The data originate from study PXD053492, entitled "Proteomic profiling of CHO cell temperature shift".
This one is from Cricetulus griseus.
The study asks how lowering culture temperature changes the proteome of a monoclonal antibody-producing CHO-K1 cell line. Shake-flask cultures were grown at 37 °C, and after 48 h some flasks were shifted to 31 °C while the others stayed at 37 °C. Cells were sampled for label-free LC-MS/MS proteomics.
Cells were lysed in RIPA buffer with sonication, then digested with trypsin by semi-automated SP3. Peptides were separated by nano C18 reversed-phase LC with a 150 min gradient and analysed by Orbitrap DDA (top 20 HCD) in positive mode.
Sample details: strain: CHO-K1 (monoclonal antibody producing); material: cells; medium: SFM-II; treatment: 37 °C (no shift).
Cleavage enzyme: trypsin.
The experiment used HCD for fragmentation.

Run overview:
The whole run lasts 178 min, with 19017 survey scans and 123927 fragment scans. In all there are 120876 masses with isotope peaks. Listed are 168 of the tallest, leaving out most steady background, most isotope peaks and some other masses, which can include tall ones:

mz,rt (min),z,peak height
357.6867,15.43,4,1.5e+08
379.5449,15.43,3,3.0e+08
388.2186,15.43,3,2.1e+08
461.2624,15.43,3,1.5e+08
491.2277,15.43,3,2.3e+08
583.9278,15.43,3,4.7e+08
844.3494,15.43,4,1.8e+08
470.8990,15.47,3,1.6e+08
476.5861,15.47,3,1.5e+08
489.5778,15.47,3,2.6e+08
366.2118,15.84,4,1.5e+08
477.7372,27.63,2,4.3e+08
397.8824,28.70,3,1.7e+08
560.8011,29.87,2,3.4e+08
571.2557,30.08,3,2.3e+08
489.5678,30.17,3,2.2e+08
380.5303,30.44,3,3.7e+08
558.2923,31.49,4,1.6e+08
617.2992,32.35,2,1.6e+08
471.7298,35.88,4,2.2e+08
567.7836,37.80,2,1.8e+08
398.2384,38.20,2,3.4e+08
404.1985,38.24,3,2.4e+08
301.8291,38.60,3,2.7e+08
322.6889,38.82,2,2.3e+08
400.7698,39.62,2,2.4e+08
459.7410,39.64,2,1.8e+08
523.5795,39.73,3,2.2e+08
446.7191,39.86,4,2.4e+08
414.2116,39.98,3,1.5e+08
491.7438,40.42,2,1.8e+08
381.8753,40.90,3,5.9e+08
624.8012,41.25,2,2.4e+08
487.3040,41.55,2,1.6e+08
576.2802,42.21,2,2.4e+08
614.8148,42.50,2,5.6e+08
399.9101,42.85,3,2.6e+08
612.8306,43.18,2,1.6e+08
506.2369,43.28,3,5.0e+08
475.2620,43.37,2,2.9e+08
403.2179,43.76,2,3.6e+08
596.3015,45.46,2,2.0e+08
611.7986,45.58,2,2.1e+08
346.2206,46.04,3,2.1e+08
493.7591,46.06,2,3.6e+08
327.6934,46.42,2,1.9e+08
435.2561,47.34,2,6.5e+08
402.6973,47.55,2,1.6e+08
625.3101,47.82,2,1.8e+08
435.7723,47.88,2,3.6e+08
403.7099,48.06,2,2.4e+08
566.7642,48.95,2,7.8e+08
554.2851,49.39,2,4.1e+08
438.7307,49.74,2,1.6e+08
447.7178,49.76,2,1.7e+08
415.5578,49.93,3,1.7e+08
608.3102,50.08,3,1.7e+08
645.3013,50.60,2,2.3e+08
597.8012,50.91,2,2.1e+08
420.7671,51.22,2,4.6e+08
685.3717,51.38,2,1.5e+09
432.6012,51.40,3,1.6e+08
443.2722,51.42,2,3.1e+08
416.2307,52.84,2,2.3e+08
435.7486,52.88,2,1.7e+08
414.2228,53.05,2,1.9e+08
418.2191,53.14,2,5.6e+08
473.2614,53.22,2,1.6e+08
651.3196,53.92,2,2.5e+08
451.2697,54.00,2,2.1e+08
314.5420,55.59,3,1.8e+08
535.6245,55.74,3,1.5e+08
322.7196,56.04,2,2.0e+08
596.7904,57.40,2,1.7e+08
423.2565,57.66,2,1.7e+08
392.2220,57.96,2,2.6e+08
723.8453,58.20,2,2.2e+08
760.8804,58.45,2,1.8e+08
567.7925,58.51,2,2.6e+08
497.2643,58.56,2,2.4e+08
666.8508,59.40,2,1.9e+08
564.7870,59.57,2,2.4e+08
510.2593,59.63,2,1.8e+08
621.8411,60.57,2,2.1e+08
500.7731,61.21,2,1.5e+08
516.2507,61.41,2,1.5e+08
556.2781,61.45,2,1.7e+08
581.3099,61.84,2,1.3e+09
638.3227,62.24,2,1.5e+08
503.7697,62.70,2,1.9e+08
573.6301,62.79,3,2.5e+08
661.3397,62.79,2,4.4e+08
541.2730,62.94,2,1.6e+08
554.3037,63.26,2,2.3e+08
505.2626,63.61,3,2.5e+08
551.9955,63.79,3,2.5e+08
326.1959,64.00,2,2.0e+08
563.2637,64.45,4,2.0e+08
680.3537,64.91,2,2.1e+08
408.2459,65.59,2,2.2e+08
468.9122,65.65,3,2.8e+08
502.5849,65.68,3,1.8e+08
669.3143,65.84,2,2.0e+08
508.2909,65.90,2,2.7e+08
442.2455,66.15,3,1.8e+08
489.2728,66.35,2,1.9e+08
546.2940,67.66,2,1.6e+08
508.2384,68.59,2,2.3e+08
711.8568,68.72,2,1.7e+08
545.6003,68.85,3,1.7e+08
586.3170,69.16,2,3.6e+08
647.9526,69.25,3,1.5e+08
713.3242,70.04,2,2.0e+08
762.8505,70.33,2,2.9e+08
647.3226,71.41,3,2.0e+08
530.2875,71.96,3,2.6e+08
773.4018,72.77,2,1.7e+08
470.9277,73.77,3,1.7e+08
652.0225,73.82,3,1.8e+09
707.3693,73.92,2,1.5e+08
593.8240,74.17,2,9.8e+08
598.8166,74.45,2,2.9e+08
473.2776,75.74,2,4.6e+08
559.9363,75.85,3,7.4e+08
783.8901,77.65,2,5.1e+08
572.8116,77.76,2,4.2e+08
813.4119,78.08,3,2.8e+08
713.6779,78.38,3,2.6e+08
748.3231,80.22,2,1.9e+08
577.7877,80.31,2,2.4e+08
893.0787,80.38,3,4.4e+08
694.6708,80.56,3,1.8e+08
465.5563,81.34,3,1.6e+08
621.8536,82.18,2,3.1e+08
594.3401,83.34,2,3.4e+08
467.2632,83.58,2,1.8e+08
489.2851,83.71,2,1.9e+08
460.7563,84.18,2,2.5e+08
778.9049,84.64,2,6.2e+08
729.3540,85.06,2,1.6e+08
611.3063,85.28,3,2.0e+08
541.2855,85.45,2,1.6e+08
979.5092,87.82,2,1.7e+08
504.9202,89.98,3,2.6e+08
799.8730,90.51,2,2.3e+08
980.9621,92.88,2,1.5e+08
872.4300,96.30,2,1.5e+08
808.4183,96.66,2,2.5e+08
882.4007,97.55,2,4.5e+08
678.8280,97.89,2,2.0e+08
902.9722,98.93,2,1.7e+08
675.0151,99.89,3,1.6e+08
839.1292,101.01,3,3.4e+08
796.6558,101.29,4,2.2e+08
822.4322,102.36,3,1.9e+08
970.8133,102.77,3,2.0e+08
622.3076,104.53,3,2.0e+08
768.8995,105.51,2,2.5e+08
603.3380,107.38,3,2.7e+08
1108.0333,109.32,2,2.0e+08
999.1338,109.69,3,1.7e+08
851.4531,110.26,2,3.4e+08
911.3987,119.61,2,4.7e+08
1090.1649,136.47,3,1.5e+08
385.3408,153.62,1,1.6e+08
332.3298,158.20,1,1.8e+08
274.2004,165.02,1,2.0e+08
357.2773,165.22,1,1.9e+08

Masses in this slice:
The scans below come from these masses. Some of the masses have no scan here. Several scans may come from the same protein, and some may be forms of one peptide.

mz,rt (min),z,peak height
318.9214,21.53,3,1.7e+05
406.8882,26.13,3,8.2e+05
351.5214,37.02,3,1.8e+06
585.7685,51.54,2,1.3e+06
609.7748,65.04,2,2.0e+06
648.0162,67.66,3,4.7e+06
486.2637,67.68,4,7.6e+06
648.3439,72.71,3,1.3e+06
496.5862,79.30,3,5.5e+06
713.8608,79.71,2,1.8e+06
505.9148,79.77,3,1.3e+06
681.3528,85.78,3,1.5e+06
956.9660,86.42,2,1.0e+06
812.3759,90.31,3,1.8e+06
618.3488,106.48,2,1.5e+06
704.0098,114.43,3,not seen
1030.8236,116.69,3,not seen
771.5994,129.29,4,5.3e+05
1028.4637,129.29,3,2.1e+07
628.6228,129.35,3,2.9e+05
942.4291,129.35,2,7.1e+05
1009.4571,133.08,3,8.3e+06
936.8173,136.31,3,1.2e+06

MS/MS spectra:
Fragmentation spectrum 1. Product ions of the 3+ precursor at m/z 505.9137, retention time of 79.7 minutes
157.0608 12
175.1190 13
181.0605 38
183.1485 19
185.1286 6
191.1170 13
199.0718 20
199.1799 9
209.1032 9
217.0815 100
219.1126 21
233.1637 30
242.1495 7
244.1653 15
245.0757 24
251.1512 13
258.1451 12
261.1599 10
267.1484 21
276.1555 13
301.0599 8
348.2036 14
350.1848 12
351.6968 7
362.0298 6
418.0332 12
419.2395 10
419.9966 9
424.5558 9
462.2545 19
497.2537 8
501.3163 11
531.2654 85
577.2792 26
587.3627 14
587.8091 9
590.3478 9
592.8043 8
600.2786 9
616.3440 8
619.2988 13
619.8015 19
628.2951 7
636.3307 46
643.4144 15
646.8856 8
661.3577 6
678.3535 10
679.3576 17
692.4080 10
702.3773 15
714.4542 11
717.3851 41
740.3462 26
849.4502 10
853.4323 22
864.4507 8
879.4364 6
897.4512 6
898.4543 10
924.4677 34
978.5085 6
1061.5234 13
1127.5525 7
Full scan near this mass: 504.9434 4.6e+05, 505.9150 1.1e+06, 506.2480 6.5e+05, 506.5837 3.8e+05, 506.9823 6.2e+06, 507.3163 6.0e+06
Best candidate: DEPLHALYDSVEK
Reliability: 99%
Assignments:
185.1286  int(AL)
209.1032  int(HA)
217.0815  a2
245.0757  b2
251.1512  int(LH)
258.1451  y2-H2O
276.1555  y2
348.2036  int(PLH)
419.2395  int(PLHA)
424.5558  y11^3
462.2545  y4
531.2654  y9^2
577.2792  y5
587.8091  y10^2
636.3307  y11^2
740.3462  y6
853.4323  y7
924.4677  y8
1061.5234  y9

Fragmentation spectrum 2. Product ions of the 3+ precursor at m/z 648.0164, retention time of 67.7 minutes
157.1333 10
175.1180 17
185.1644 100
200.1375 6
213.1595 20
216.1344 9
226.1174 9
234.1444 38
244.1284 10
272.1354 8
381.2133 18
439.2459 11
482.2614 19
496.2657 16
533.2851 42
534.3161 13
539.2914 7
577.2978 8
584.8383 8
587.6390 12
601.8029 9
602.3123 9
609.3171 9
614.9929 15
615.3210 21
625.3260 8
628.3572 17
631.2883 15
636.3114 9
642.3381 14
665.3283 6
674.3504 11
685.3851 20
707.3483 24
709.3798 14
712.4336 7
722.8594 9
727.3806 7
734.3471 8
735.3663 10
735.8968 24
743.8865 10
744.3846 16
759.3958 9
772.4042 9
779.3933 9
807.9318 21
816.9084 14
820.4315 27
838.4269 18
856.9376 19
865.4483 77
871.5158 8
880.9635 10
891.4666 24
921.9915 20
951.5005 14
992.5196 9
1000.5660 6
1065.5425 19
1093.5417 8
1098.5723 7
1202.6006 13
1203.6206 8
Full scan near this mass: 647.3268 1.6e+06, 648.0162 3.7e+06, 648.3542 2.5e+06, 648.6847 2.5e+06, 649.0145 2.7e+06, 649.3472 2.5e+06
Best candidate: VIDKNGIHNLENITFSK
Reliability: 99%
Assignments:
185.1644  a2
213.1595  b2
216.1344  y2-H2O
234.1444  y2
244.1284  int(DK)
381.2133  y3
439.2459  b8^2
482.2614  y4
496.2657  b9^2
533.2851  y9^2
577.2978  y15^3
601.8029  y10^2
614.9929  y16^3
642.3381  prec-NH3^3
674.3504  b12^2
709.3798  y6
735.3663  y13-NH3^2
743.8865  y13^2
744.3846  y13^2 isotope
772.4042  b14-H2O^2
807.9318  y14^2
820.4315  y7-H2O
838.4269  y7
856.9376  y15-NH3^2
865.4483  y15^2
921.9915  y16^2
951.5005  y8
1065.5425  y9
1202.6006  y10

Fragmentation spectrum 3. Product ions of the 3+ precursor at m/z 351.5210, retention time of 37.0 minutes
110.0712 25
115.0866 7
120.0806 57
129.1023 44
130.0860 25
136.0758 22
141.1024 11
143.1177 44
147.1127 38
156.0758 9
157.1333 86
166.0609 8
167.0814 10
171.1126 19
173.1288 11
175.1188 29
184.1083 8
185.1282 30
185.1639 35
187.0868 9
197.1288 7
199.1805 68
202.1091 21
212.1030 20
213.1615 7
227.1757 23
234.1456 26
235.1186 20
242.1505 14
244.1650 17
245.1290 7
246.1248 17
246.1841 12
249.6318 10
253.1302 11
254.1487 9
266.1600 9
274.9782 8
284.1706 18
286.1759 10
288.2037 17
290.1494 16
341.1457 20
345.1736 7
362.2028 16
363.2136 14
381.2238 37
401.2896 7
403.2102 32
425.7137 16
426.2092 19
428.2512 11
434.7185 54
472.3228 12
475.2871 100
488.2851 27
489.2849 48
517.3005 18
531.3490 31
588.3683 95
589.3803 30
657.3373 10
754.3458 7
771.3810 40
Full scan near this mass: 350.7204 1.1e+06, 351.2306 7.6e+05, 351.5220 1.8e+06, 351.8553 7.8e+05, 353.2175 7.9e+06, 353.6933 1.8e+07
Best candidate: LAPNEFPHK
Reliability: 99%
Assignments:
110.0712  imm(H)
120.0806  imm(F)
129.1023  y1-H2O
130.0860  y1-NH3
147.1127  y1
157.1333  a2
185.1282  b2
266.1600  y2-H2O
284.1706  y2
290.1494  y7^3
341.1457  int(PNE)
363.2136  y3-H2O
381.2238  y3
425.7137  y7-H2O^2
426.2092  y7-NH3^2
434.7185  y7^2
657.3373  y5
754.3458  y6-NH3
771.3810  y6

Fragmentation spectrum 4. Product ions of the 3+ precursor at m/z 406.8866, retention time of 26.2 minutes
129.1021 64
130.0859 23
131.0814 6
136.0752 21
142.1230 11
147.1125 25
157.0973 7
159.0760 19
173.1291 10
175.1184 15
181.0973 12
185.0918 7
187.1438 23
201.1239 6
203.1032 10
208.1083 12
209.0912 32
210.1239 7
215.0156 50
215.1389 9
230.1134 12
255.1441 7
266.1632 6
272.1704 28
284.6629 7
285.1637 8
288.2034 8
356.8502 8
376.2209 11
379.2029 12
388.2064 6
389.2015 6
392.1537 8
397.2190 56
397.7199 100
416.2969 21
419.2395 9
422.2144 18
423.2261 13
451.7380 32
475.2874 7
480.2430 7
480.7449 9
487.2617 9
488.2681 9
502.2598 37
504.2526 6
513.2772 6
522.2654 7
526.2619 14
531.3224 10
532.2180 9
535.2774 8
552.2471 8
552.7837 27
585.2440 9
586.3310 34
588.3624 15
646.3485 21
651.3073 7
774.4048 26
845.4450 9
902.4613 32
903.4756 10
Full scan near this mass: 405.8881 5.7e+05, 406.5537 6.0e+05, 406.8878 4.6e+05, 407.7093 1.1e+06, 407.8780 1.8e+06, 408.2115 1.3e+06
Best candidate: ITTGAQDDLRK selected as M+1
Reliability: 90%
Assignments:
129.1021  y1-H2O
130.0859  y1-NH3
147.1125  y1
187.1438  a2
215.1389  b2
230.1134  int(TGA)
266.1632  y4^2
416.2969  y3
423.2261  y7^2
451.7380  y8^2
502.2598  y9^2
531.3224  y4
552.7837  y10^2
646.3485  y5
774.4048  y6
845.4450  y7
902.4613  y8

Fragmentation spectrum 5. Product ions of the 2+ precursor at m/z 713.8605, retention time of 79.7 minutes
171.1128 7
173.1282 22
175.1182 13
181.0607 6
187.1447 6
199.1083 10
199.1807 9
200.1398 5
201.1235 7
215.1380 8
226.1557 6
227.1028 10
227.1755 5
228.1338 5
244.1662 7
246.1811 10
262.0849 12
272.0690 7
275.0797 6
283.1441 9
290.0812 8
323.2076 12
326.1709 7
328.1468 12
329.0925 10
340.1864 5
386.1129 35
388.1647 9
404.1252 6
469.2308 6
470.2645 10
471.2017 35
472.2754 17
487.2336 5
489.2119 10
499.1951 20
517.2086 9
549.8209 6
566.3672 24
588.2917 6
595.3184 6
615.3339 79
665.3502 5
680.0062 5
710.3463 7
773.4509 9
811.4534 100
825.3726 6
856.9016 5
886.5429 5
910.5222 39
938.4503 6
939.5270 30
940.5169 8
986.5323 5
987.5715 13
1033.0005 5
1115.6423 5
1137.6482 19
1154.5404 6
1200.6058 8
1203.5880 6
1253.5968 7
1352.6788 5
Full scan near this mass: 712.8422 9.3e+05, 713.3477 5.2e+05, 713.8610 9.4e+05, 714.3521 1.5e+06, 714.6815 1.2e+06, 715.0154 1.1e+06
Best candidate: EC[Carbamidomethyl]GGIVPVPLEEK
Reliability: 90%
Assignments:
171.1128  int(GI)
228.1338  int(GGI)
262.0849  a2
272.0690  b2-H2O
275.0797  int(C[Carbamidomethyl]GG)
290.0812  b2
329.0925  b3-H2O
340.1864  int(PLE)
386.1129  b4-H2O
388.1647  int(C[Carbamidomethyl]GGI)
404.1252  b4
469.2308  int(PLEE)
489.2119  a5
499.1951  b5-H2O
517.2086  b5
615.3339  y5
665.3502  int(PVPLEE)
811.4534  y7
910.5222  y8
1137.6482  y11
Further peaks fit a co-eluting peptide: KIPTMSTESVEIDDGLYSR (3+), giving y1 175.1182, y5 595.3184, y6 710.3463, y7 825.3726, y8 938.4503, b11 1203.5880, y11 1253.5968

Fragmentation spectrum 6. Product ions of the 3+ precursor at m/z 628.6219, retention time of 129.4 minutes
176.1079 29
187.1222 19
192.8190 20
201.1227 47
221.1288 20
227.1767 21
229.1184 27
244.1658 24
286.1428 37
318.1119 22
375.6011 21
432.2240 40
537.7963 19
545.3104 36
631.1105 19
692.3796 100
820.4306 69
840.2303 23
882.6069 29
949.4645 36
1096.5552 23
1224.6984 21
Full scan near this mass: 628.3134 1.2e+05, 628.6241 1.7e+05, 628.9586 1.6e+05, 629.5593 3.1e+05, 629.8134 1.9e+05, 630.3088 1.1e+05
Best candidate: DGIMDAANFEQFLQER
Reliability: 90%
Assignments:
286.1428  b3
432.2240  y3
545.3104  y4
692.3796  y5
1096.5552  y8

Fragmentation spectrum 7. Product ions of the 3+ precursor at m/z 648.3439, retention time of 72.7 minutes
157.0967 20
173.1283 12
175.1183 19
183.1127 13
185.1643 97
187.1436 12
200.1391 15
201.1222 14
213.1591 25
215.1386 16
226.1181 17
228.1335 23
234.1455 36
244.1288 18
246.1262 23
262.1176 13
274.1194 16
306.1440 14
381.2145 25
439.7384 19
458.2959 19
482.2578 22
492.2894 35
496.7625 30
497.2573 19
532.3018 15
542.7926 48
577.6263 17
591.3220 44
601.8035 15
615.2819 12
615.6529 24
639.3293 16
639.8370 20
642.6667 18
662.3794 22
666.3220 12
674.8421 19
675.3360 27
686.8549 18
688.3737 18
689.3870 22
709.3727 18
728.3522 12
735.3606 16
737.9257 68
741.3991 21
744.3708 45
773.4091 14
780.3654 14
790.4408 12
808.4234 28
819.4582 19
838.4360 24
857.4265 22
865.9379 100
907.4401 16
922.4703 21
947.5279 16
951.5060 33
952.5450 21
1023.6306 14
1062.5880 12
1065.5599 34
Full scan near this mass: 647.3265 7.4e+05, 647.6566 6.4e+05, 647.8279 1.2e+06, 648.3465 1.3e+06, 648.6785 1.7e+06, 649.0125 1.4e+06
Against scan 2, the neutral mass is about 0.98 Da heavier. Recurring here: scan 2's b2, y2, y3, y4, y7, y8, y9 and y10^2. Moved by the same mass, divided by the ion's charge: that scan's b8^2 to 439.7384, b9^2 to 496.7625, b12^2 to 674.8421, y13^2 to 744.3708, y14^2 to 808.4234.
Best candidate: VIDKN[Deamidated]GIHNLENITFSK
Reliability: 98%
Assignments:
185.1643  a2
187.1436  int(IT-CO)
200.1391  int(NL-CO)
213.1591  b2
215.1386  int(IT)
228.1335  int(NL)
234.1455  y2
244.1288  int(DK)
381.2145  y3
439.7384  b8^2
482.2578  y4
496.7625  b9^2
577.6263  y15^3
601.8035  y10^2
642.6667  prec-NH3^3
666.3220  b12-NH3^2
674.8421  b12^2
686.8549  y12^2
735.3606  y13-H2O^2
744.3708  y13^2
773.4091  b14-NH3^2
808.4234  y14^2
838.4360  y7
857.4265  y15-NH3^2
865.9379  y15^2
922.4703  y16^2
951.5060  y8
1065.5599  y9

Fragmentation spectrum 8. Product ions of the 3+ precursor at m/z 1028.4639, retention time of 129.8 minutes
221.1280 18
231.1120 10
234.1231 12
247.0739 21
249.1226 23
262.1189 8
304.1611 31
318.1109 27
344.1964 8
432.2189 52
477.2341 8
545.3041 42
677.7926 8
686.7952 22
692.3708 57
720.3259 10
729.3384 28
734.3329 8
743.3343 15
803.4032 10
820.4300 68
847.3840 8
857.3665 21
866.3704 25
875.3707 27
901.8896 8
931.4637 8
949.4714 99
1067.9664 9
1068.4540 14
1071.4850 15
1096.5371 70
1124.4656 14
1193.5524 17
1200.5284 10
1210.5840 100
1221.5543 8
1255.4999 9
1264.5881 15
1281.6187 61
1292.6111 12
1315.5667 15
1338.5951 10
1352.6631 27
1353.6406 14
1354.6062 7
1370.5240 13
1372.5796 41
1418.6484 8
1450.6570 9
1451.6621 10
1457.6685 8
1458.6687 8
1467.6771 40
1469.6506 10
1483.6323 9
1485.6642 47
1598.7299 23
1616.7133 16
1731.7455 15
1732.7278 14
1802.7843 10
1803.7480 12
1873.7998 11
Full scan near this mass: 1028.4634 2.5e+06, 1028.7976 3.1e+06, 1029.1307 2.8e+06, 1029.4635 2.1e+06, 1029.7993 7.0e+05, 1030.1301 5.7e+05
Compared with scan 6, this peptide measures about 1199.53 Da heavier. Shared peaks include scan 6's y3, y4, y5 and y8. Shifted by that mass: that scan's b3 to 1485.6642 (b13 here).
Best candidate: FTLDC[Carbamidomethyl]THPVEDGIMDAANFEQFLQER
Reliability: 99%
Assignments:
221.1280  a2
231.1120  b2-H2O
234.1231  int(NF-CO)
247.0739  int(MD)
249.1226  b2
262.1189  int(NF)
304.1611  y2
318.1109  int(MDA)
344.1964  b3-H2O
432.2189  y3
477.2341  b4
545.3041  y4
677.7926  b12-H2O^2
686.7952  b12^2
692.3708  y5
743.3343  b13^2
803.4032  y6-NH3
820.4300  y6
857.3665  b7-H2O
866.3704  b15^2
875.3707  b7
901.8896  b16^2
931.4637  y7-H2O
949.4714  y7
1067.9664  b19^2
1071.4850  b9
1096.5371  y8
1193.5524  y9-NH3
1200.5284  b10
1210.5840  y9
1264.5881  y10-NH3
1281.6187  y10
1315.5667  b11
1352.6631  y11
1372.5796  b12
1450.6570  y12-NH3
1451.6621  y12-NH3 isotope
1457.6685  a13
1458.6687  a13 isotope
1467.6771  y12
1485.6642  b13
1598.7299  y13
1616.7133  b14
1731.7455  b15
1802.7843  b16
1873.7998  b17

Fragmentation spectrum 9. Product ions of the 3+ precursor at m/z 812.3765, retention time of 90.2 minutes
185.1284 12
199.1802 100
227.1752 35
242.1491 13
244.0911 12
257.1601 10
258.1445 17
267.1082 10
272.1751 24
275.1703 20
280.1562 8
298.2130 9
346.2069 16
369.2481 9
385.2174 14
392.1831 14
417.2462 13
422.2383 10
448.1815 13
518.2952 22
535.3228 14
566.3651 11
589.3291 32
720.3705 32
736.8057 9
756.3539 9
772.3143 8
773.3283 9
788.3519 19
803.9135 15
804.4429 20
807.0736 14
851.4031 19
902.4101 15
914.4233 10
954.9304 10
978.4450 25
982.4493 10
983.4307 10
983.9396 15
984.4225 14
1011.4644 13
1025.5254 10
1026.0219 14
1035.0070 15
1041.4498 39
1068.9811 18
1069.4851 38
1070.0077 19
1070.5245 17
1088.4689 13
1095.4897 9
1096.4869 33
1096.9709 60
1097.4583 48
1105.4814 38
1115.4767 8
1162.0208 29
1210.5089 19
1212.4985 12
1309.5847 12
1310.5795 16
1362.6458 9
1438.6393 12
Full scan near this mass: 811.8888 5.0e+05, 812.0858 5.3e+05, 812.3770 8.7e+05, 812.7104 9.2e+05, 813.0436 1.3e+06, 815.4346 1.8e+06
Best candidate: ILQDYVEHQVDDEMMATAAQK
Reliability: 99%
Assignments:
199.1802  a2
227.1752  b2
257.1601  y2-H2O
258.1445  y2-NH3
275.1703  y2
346.2069  y3
392.1831  int(YVE)
417.2462  y4
518.2952  y5
589.3291  y6
720.3705  y7
851.4031  y8
983.4307  y17^2
983.9396  y17^2 isotope
1095.4897  y10
1096.4869  y19-NH3^2
1210.5089  y11
1309.5847  y12
1310.5795  y12 isotope
1438.6393  b12-NH3

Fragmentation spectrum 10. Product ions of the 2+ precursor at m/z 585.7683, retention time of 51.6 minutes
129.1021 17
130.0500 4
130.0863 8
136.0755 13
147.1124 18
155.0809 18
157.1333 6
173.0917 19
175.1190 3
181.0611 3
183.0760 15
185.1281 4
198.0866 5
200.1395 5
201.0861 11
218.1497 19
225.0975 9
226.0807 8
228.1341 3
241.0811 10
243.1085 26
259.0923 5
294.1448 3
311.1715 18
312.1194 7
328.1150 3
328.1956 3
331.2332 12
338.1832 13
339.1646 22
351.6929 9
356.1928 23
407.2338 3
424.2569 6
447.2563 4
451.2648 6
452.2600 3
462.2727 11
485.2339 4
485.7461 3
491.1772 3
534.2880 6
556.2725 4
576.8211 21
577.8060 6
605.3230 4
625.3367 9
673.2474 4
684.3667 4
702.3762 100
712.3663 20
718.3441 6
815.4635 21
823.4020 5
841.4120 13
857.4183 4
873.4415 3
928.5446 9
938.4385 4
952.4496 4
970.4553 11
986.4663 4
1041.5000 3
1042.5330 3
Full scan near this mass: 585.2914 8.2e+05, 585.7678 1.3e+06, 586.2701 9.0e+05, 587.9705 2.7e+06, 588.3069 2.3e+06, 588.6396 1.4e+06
Best candidate: EAEESYMLAK
Reliability: 99%
Assignments:
129.1021  y1-H2O
130.0863  y1-NH3
136.0755  imm(Y)
147.1124  y1
173.0917  a2
183.0760  b2-H2O
200.1395  y2-H2O
201.0861  b2
218.1497  y2
312.1194  b3-H2O
331.2332  y3
462.2727  y4
625.3367  y5
712.3663  y6
823.4020  y7-H2O
841.4120  y7
952.4496  y8-H2O
970.4553  y8
1041.5000  y9

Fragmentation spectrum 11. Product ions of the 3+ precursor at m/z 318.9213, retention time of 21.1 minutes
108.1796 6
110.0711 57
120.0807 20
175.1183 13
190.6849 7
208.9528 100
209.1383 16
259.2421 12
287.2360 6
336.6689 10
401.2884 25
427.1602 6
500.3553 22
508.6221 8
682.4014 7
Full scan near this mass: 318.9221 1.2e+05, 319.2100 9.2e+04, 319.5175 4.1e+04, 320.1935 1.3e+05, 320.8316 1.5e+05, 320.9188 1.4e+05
Best candidate: no reliable match

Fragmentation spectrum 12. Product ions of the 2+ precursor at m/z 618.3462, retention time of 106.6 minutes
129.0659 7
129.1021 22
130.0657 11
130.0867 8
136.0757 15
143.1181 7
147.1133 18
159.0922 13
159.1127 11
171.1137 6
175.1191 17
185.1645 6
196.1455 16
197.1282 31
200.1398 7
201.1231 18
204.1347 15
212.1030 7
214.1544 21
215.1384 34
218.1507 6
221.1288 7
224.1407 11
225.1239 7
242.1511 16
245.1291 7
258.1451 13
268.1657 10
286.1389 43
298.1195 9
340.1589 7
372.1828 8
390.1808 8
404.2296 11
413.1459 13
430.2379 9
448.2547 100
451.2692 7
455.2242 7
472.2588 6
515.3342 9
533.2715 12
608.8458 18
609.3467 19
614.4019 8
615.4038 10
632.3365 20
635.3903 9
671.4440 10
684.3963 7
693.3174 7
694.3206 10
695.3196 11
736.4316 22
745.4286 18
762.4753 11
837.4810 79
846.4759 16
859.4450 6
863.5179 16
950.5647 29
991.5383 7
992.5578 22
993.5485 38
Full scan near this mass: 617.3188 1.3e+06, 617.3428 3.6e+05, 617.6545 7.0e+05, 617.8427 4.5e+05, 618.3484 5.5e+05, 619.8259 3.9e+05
Best candidate: QLFTLVEWAK selected as M+1
Reliability: 90%
Assignments:
129.1021  y1-H2O
130.0867  y1-NH3
147.1133  y1
159.0922  imm(W)
200.1398  y2-H2O
201.1231  y2-NH3
214.1544  a2
218.1507  y2
224.1407  b2-H2O
225.1239  b2-NH3
242.1511  b2
404.2296  y3
472.2588  b4-H2O
533.2715  y4
608.8458  prec-H2O^2
609.3467  prec-H2O^2 isotope
632.3365  y5
745.4286  y6
846.4759  y7
993.5485  y8
Further peaks fit a co-eluting peptide: DGLITTALLYR (2+), giving y1 175.1191, b3 286.1389, y3 451.2692, y5 635.3903, y7 837.4810, y8 950.5647

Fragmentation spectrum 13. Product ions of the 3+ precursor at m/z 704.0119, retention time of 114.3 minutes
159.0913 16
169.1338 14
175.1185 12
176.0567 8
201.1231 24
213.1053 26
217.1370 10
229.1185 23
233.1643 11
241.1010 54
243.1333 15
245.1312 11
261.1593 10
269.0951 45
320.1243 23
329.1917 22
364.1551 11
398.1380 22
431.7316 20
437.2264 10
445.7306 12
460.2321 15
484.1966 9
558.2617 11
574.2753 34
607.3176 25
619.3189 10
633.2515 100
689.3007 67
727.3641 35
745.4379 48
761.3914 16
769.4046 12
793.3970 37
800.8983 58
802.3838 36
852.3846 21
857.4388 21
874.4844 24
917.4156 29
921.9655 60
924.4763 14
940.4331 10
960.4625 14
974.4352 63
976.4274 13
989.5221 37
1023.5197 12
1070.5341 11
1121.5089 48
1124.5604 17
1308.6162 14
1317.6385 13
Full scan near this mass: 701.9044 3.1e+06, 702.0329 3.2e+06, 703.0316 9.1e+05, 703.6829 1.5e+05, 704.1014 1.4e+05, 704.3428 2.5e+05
Best candidate: LDQLHWPVFGDLDNMGPR
Reliability: 99%
Assignments:
159.0913  imm(W)
175.1185  y1
201.1231  a2
229.1185  b2
320.1243  int(FGD)
329.1917  y3
437.2264  int(LHW)
445.7306  b7^2
460.2321  y4
574.2753  y5
607.3176  b5
689.3007  y6
793.3970  b6
802.3838  y7
917.4156  y8
974.4352  y9
989.5221  b8
1121.5089  y10
1308.6162  b11
1317.6385  y12

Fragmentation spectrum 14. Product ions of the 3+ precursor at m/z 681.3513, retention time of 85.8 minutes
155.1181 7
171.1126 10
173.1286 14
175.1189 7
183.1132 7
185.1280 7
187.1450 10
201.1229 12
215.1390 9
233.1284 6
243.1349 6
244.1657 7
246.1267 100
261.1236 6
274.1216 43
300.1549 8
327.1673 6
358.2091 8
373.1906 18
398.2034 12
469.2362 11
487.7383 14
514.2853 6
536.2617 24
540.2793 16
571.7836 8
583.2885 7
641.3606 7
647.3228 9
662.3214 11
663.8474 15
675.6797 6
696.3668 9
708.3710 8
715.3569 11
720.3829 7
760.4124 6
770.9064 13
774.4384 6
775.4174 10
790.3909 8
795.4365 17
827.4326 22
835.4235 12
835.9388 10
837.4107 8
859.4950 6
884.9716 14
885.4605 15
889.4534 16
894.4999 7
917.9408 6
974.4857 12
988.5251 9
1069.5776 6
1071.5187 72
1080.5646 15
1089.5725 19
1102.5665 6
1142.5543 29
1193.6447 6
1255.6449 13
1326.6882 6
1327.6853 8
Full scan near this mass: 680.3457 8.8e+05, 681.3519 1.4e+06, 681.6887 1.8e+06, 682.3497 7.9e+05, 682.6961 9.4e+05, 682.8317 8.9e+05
Best candidate: C[Carbamidomethyl]LVETLALAPHEEYIQR
Reliability: 99%
Assignments:
175.1189  y1
185.1280  int(LA)
187.1450  int(TL-CO)
215.1390  int(TL)
246.1267  a2
274.1216  b2
373.1906  b3
487.7383  y7^2
536.2617  y8^2
571.7836  y9^2
663.8474  y11^2
675.6797  prec-NH3^3
708.3710  y5
720.3829  y12^2
770.9064  y13^2
835.4235  y14^2
837.4107  y6
884.9716  y15^2
974.4857  y7
1071.5187  y8
1142.5543  y9
1255.6449  y10
1326.6882  y11
1327.6853  y11 isotope

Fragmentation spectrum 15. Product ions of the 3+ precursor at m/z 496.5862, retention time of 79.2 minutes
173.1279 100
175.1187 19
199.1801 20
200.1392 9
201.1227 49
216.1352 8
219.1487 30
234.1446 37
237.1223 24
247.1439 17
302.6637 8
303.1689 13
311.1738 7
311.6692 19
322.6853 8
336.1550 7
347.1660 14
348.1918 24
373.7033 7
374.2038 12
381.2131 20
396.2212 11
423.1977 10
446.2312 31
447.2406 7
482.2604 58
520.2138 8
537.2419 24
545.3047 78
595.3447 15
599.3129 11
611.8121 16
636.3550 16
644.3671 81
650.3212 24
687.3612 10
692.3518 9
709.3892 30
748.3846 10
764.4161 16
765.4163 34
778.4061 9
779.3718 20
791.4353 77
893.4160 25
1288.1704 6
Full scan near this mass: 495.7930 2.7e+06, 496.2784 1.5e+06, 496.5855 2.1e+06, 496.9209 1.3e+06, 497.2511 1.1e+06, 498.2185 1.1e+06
Compared with scan 7, the neutral mass is about 455.27 Da lighter. Shared peaks include that scan's y2, y3 and y4.
Best candidate: N[Deamidated]GIHNLENITFSK
Reliability: 90%
Assignments:
216.1352  y2-H2O
234.1446  y2
336.1550  int(TFS)
381.2131  y3
423.1977  b4
482.2604  y4
520.2138  b5-NH3
537.2419  b5
595.3447  y5
650.3212  b6
709.3892  y6
779.3718  b7
893.4160  b8

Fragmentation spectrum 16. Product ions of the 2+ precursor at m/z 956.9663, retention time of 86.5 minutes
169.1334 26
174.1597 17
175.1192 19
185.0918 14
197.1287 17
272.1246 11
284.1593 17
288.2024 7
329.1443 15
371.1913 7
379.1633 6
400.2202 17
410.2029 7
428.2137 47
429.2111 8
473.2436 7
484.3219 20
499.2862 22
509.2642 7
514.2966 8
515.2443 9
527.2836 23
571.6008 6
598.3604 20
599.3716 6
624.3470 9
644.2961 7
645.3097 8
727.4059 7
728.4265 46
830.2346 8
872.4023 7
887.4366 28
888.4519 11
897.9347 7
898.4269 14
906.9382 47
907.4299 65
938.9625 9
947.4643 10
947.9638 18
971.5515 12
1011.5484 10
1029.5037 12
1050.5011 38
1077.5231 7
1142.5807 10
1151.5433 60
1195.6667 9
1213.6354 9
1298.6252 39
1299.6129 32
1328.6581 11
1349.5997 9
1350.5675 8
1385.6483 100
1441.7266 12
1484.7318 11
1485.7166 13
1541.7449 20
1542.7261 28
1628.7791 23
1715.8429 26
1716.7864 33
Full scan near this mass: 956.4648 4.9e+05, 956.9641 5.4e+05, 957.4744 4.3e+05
Best candidate: VPSSGVSFTYC[Carbamidomethyl]ENPVLR selected as M+1
Reliability: 99%
Assignments:
169.1334  a2
175.1192  y1
185.0918  int(PS)
197.1287  b2
272.1246  int(PSS)
284.1593  b3
288.2024  y2
329.1443  int(PSSG)
371.1913  b4
400.2202  a5
410.2029  b5-H2O
428.2137  b5
484.3219  y4
499.2862  a6
509.2642  b6-H2O
515.2443  int(PSSGVS)
527.2836  b6
598.3604  y5
727.4059  y6
887.4366  y7
897.9347  y16-H2O^2
898.4269  y16-NH3^2
906.9382  y16^2
947.4643  prec-H2O^2
947.9638  prec-NH3^2
1050.5011  y8
1151.5433  y9
1298.6252  y10
1385.6483  y11
1484.7318  y12
1541.7449  y13
1628.7791  y14

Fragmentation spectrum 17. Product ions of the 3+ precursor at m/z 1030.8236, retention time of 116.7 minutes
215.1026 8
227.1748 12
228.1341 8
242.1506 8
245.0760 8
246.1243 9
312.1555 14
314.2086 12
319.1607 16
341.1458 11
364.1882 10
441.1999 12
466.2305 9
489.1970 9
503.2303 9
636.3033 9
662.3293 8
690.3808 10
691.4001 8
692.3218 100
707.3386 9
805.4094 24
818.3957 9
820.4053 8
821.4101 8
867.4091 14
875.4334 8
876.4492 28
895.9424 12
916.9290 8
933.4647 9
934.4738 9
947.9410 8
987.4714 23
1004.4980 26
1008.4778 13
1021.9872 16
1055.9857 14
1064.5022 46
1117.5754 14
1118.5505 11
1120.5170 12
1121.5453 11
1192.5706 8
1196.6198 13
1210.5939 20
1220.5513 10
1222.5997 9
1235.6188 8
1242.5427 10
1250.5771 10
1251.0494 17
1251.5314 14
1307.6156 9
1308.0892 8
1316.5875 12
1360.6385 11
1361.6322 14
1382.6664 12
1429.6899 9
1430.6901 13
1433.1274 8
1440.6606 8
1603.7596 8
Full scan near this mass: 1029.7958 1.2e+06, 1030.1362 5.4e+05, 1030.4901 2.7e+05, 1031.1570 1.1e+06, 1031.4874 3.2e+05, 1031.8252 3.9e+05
Best candidate: LLSYINEEPQDANGYFNLGMLAMDDKK selected as M+1
Reliability: 70%
Next best: LLSYIN[Deamidated]EEPQDANGYFNLGMLAMDDKK (15%)
The 1 Da shift has two readings: isotope or deamidation.
Assignments for the leading candidate:
227.1748  b2
314.2086  b3
636.3033  y5
707.3386  y6
933.4647  y8-H2O
934.4738  y8-H2O isotope
1008.4778  y9
1055.9857  y19-NH3^2
1064.5022  y19^2
1120.5170  y20-NH3^2
1235.6188  y11
1250.5771  y22^2
1382.6664  y12

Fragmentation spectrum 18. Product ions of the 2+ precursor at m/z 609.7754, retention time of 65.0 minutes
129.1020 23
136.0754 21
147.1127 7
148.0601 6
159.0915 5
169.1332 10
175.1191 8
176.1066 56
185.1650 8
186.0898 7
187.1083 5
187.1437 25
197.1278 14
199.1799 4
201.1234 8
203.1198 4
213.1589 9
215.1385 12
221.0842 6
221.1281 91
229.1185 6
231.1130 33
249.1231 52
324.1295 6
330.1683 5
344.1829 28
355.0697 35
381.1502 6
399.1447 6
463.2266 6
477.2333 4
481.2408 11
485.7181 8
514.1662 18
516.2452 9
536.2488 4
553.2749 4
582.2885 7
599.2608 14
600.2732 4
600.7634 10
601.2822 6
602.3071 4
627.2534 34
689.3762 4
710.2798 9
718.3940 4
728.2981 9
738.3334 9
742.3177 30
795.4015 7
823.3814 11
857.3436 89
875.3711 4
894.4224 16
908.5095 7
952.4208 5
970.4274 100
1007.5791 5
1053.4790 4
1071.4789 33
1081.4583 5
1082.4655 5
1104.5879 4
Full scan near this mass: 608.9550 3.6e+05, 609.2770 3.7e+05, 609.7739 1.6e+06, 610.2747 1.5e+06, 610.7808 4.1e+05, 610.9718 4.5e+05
Relative to scan 8, this peptide measures about 1864.83 Da lighter. The peaks in common include scan 8's b2, b4 and b7.
Best candidate: FTLDC[Carbamidomethyl]THPVE
Reliability: 99%
Assignments:
148.0601  y1
169.1332  int(PV-CO)
187.1437  int(TL-CO)
197.1278  int(PV)
215.1385  int(TL)
221.1281  a2
229.1185  y2-H2O
231.1130  b2-H2O
249.1231  b2
330.1683  int(TLD)
344.1829  y3
399.1447  int(C[Carbamidomethyl]TH)
463.2266  y4-H2O
477.2333  b4
481.2408  y4
485.7181  y8^2
536.2488  b9^2
582.2885  y5
742.3177  y6
857.3436  y7
875.3711  b7
952.4208  y8-H2O
970.4274  y8
1053.4790  b9-H2O

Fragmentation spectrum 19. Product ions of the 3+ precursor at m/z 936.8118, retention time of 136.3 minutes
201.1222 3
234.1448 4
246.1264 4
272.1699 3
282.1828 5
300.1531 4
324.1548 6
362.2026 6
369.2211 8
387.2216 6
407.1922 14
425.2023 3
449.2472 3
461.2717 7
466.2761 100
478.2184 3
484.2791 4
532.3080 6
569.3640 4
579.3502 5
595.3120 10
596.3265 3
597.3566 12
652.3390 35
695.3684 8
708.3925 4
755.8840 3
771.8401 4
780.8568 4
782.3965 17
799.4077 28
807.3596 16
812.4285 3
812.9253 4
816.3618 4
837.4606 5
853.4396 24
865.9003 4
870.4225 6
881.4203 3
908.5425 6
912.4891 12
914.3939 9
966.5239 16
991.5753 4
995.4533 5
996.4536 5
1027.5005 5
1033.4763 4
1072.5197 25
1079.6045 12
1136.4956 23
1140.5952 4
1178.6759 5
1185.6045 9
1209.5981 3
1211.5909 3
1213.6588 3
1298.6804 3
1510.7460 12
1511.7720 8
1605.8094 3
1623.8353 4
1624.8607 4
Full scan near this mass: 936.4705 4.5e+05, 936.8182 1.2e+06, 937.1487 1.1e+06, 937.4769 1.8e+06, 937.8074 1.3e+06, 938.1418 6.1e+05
Best candidate: LSVSPLPTLTQEDELLC[Carbamidomethyl]LFGEPPPR
Reliability: 90%
Assignments:
201.1222  b2
272.1699  y2
282.1828  b3-H2O
324.1548  int(EPP)
369.2211  y3
387.2216  b4
449.2472  y4-NH3
466.2761  y4
484.2791  b5
569.3640  a6
579.3502  b6-H2O
595.3120  y5
597.3566  b6
652.3390  y6
799.4077  y7
908.5425  b9
912.4891  y8
991.5753  b10-H2O
1072.5197  y9
1185.6045  y10
1298.6804  y11
1510.7460  b14
1605.8094  b15-H2O
1623.8353  b15

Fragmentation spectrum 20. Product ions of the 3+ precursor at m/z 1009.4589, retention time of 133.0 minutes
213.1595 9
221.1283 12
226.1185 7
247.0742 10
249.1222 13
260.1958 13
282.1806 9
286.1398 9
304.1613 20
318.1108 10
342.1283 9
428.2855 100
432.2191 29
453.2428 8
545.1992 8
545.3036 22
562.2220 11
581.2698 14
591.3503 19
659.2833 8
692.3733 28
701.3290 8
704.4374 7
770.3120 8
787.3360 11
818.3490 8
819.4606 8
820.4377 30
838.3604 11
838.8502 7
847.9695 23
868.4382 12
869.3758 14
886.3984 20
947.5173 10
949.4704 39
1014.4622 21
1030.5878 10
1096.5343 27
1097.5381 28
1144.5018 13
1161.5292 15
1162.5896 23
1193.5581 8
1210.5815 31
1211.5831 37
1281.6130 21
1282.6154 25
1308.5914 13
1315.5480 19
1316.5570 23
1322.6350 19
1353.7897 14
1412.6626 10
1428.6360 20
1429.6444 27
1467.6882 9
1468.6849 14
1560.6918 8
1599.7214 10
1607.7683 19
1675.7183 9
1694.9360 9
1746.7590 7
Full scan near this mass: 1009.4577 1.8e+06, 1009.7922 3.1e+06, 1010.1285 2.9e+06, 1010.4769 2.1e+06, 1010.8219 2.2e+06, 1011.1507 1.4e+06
Compared with scan 8, this peptide measures about 57.01 Da lighter. Recurring here: that scan's y4, y5, y6, y7, y8, y9, y10 and y12. Moved by the same mass: scan 8's b7 to 818.3490, b9 to 1014.4622, b12 to 1315.5480, b13 to 1428.6360.
Best candidate: FTLDCTHPVEDGIMDAANFEQFLQER
Reliability: 99%
Assignments:
221.1283  a2
249.1222  b2
286.1398  int(DGI)
304.1613  y2
318.1108  int(MDA)
432.2191  y3
545.3036  y4
562.2220  b5-H2O
692.3733  y5
818.3490  b7
820.4377  y6
949.4704  y7
1014.4622  b9
1096.5343  y8
1097.5381  y8 isotope
1193.5581  y9-NH3
1210.5815  y9
1211.5831  y9 isotope
1281.6130  y10
1282.6154  y10 isotope
1315.5480  b12
1316.5570  b12 isotope
1428.6360  b13
1429.6444  b13 isotope
1467.6882  y12
1468.6849  y12 isotope

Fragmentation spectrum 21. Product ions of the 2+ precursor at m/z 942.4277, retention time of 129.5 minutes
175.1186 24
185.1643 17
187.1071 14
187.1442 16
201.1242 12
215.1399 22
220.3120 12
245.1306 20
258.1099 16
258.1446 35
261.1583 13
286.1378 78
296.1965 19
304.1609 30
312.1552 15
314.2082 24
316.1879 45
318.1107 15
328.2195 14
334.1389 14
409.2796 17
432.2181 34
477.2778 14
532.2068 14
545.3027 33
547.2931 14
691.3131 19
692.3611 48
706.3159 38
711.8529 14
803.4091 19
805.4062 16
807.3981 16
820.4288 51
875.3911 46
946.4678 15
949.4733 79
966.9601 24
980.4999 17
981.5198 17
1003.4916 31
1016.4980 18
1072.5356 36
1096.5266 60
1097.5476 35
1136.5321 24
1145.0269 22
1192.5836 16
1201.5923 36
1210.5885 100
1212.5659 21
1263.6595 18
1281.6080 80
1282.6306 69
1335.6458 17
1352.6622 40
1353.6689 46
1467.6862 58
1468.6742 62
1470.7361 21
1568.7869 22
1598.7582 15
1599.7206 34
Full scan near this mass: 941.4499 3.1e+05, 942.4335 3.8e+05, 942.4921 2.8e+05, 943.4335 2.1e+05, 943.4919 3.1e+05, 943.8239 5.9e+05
Same neutral mass as scan 6, in a different charge state and at about the same time. Recurring here: that scan's b3, y3 and y4.
Best candidate: DGIMDAANFEQFLQER
Reliability: 99%
Assignments:
175.1186  y1
245.1306  int(IM)
258.1099  int(EQ)
258.1446  a3
261.1583  int(FL)
286.1378  b3
304.1609  y2
318.1107  int(MDA)
432.2181  y3
532.2068  b5
545.3027  y4
692.3611  y5
803.4091  y6-NH3
820.4288  y6
949.4733  y7
1096.5266  y8
1192.5836  y9-H2O
1210.5885  y9
1281.6080  y10
1335.6458  y11-NH3
1352.6622  y11
1353.6689  y11 isotope
1467.6862  y12

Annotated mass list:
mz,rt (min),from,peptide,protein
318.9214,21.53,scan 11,unassigned,-
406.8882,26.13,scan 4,ITTGAQDDLRK selected as M+1,Afg3l2
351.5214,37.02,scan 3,LAPNEFPHK,Snx27
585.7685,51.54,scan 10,EAEESYMLAK,Tmtc3
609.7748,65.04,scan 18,FTLDC[Carbamidomethyl]THPVE,Rpl22
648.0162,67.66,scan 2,VIDKNGIHNLENITFSK,Psmb2
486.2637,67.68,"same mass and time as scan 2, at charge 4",VIDKNGIHNLENITFSK,Psmb2
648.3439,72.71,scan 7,VIDKN[Deamidated]GIHNLENITFSK,Psmb2
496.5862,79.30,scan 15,N[Deamidated]GIHNLENITFSK,Psmb2
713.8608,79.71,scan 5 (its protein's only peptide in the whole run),EC[Carbamidomethyl]GGIVPVPLEEK,Small ribosomal subunit protein bS6m (A0A8C2LKA2) (rests on one peptide)
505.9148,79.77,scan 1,DEPLHALYDSVEK,ASNS
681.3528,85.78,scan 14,C[Carbamidomethyl]LVETLALAPHEEYIQR,Tmtc3
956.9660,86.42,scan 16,VPSSGVSFTYC[Carbamidomethyl]ENPVLR selected as M+1,Plxnb2
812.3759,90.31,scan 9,ILQDYVEHQVDDEMMATAAQK,ASNS
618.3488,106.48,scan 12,QLFTLVEWAK selected as M+1,-
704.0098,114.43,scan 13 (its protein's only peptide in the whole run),LDQLHWPVFGDLDNMGPR,Eukaryotic elongation factor 2 kinase (G3IHK4) (rests on one peptide)
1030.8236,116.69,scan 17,LLSYINEEPQDANGYFNLGMLAMDDKK selected as M+1 (uncertain),Tmtc3
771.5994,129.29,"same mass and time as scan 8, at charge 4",FTLDC[Carbamidomethyl]THPVEDGIMDAANFEQFLQER,Rpl22
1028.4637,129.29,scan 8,FTLDC[Carbamidomethyl]THPVEDGIMDAANFEQFLQER,Rpl22
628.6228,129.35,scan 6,DGIMDAANFEQFLQER,Rpl22
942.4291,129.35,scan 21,DGIMDAANFEQFLQER,Rpl22
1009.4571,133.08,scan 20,FTLDCTHPVEDGIMDAANFEQFLQER,Rpl22
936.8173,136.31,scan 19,LSVSPLPTLTQEDELLC[Carbamidomethyl]LFGEPPPR,Plxnb2

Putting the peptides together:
- Scans 1 and 9: 2 peptides of Asparagine synthetase [glutamine-hydrolyzing] (ASNS, P19891). These scans cover residues 209-221 and 484-504 of its 561 residues.
- Scans 2, 7 and 15: 2 peptides of Proteasome subunit beta (Psmb2, G3H9V0). These scans cover residues 182-198 of its 201 residues.
- Scans 6, 8, 18, 20 and 21: 3 peptides of Large ribosomal subunit protein eL22 (Rpl22, A0A3L7IA10). These scans cover residues 21-46 of its 128 residues.
- Scans 10, 14 and 17: 3 peptides of Protein O-mannosyl-transferase TMTC3 (Tmtc3, A0A9J7F5M0). These scans cover residues 507-516, 666-692 and 802-818 of its 925 residues.
- Scans 16 and 19: 2 peptides of Plexin-B2 (Plxnb2, A0A8C2MRK5). These scans cover residues 541-565 and 973-989 of its 1841 residues.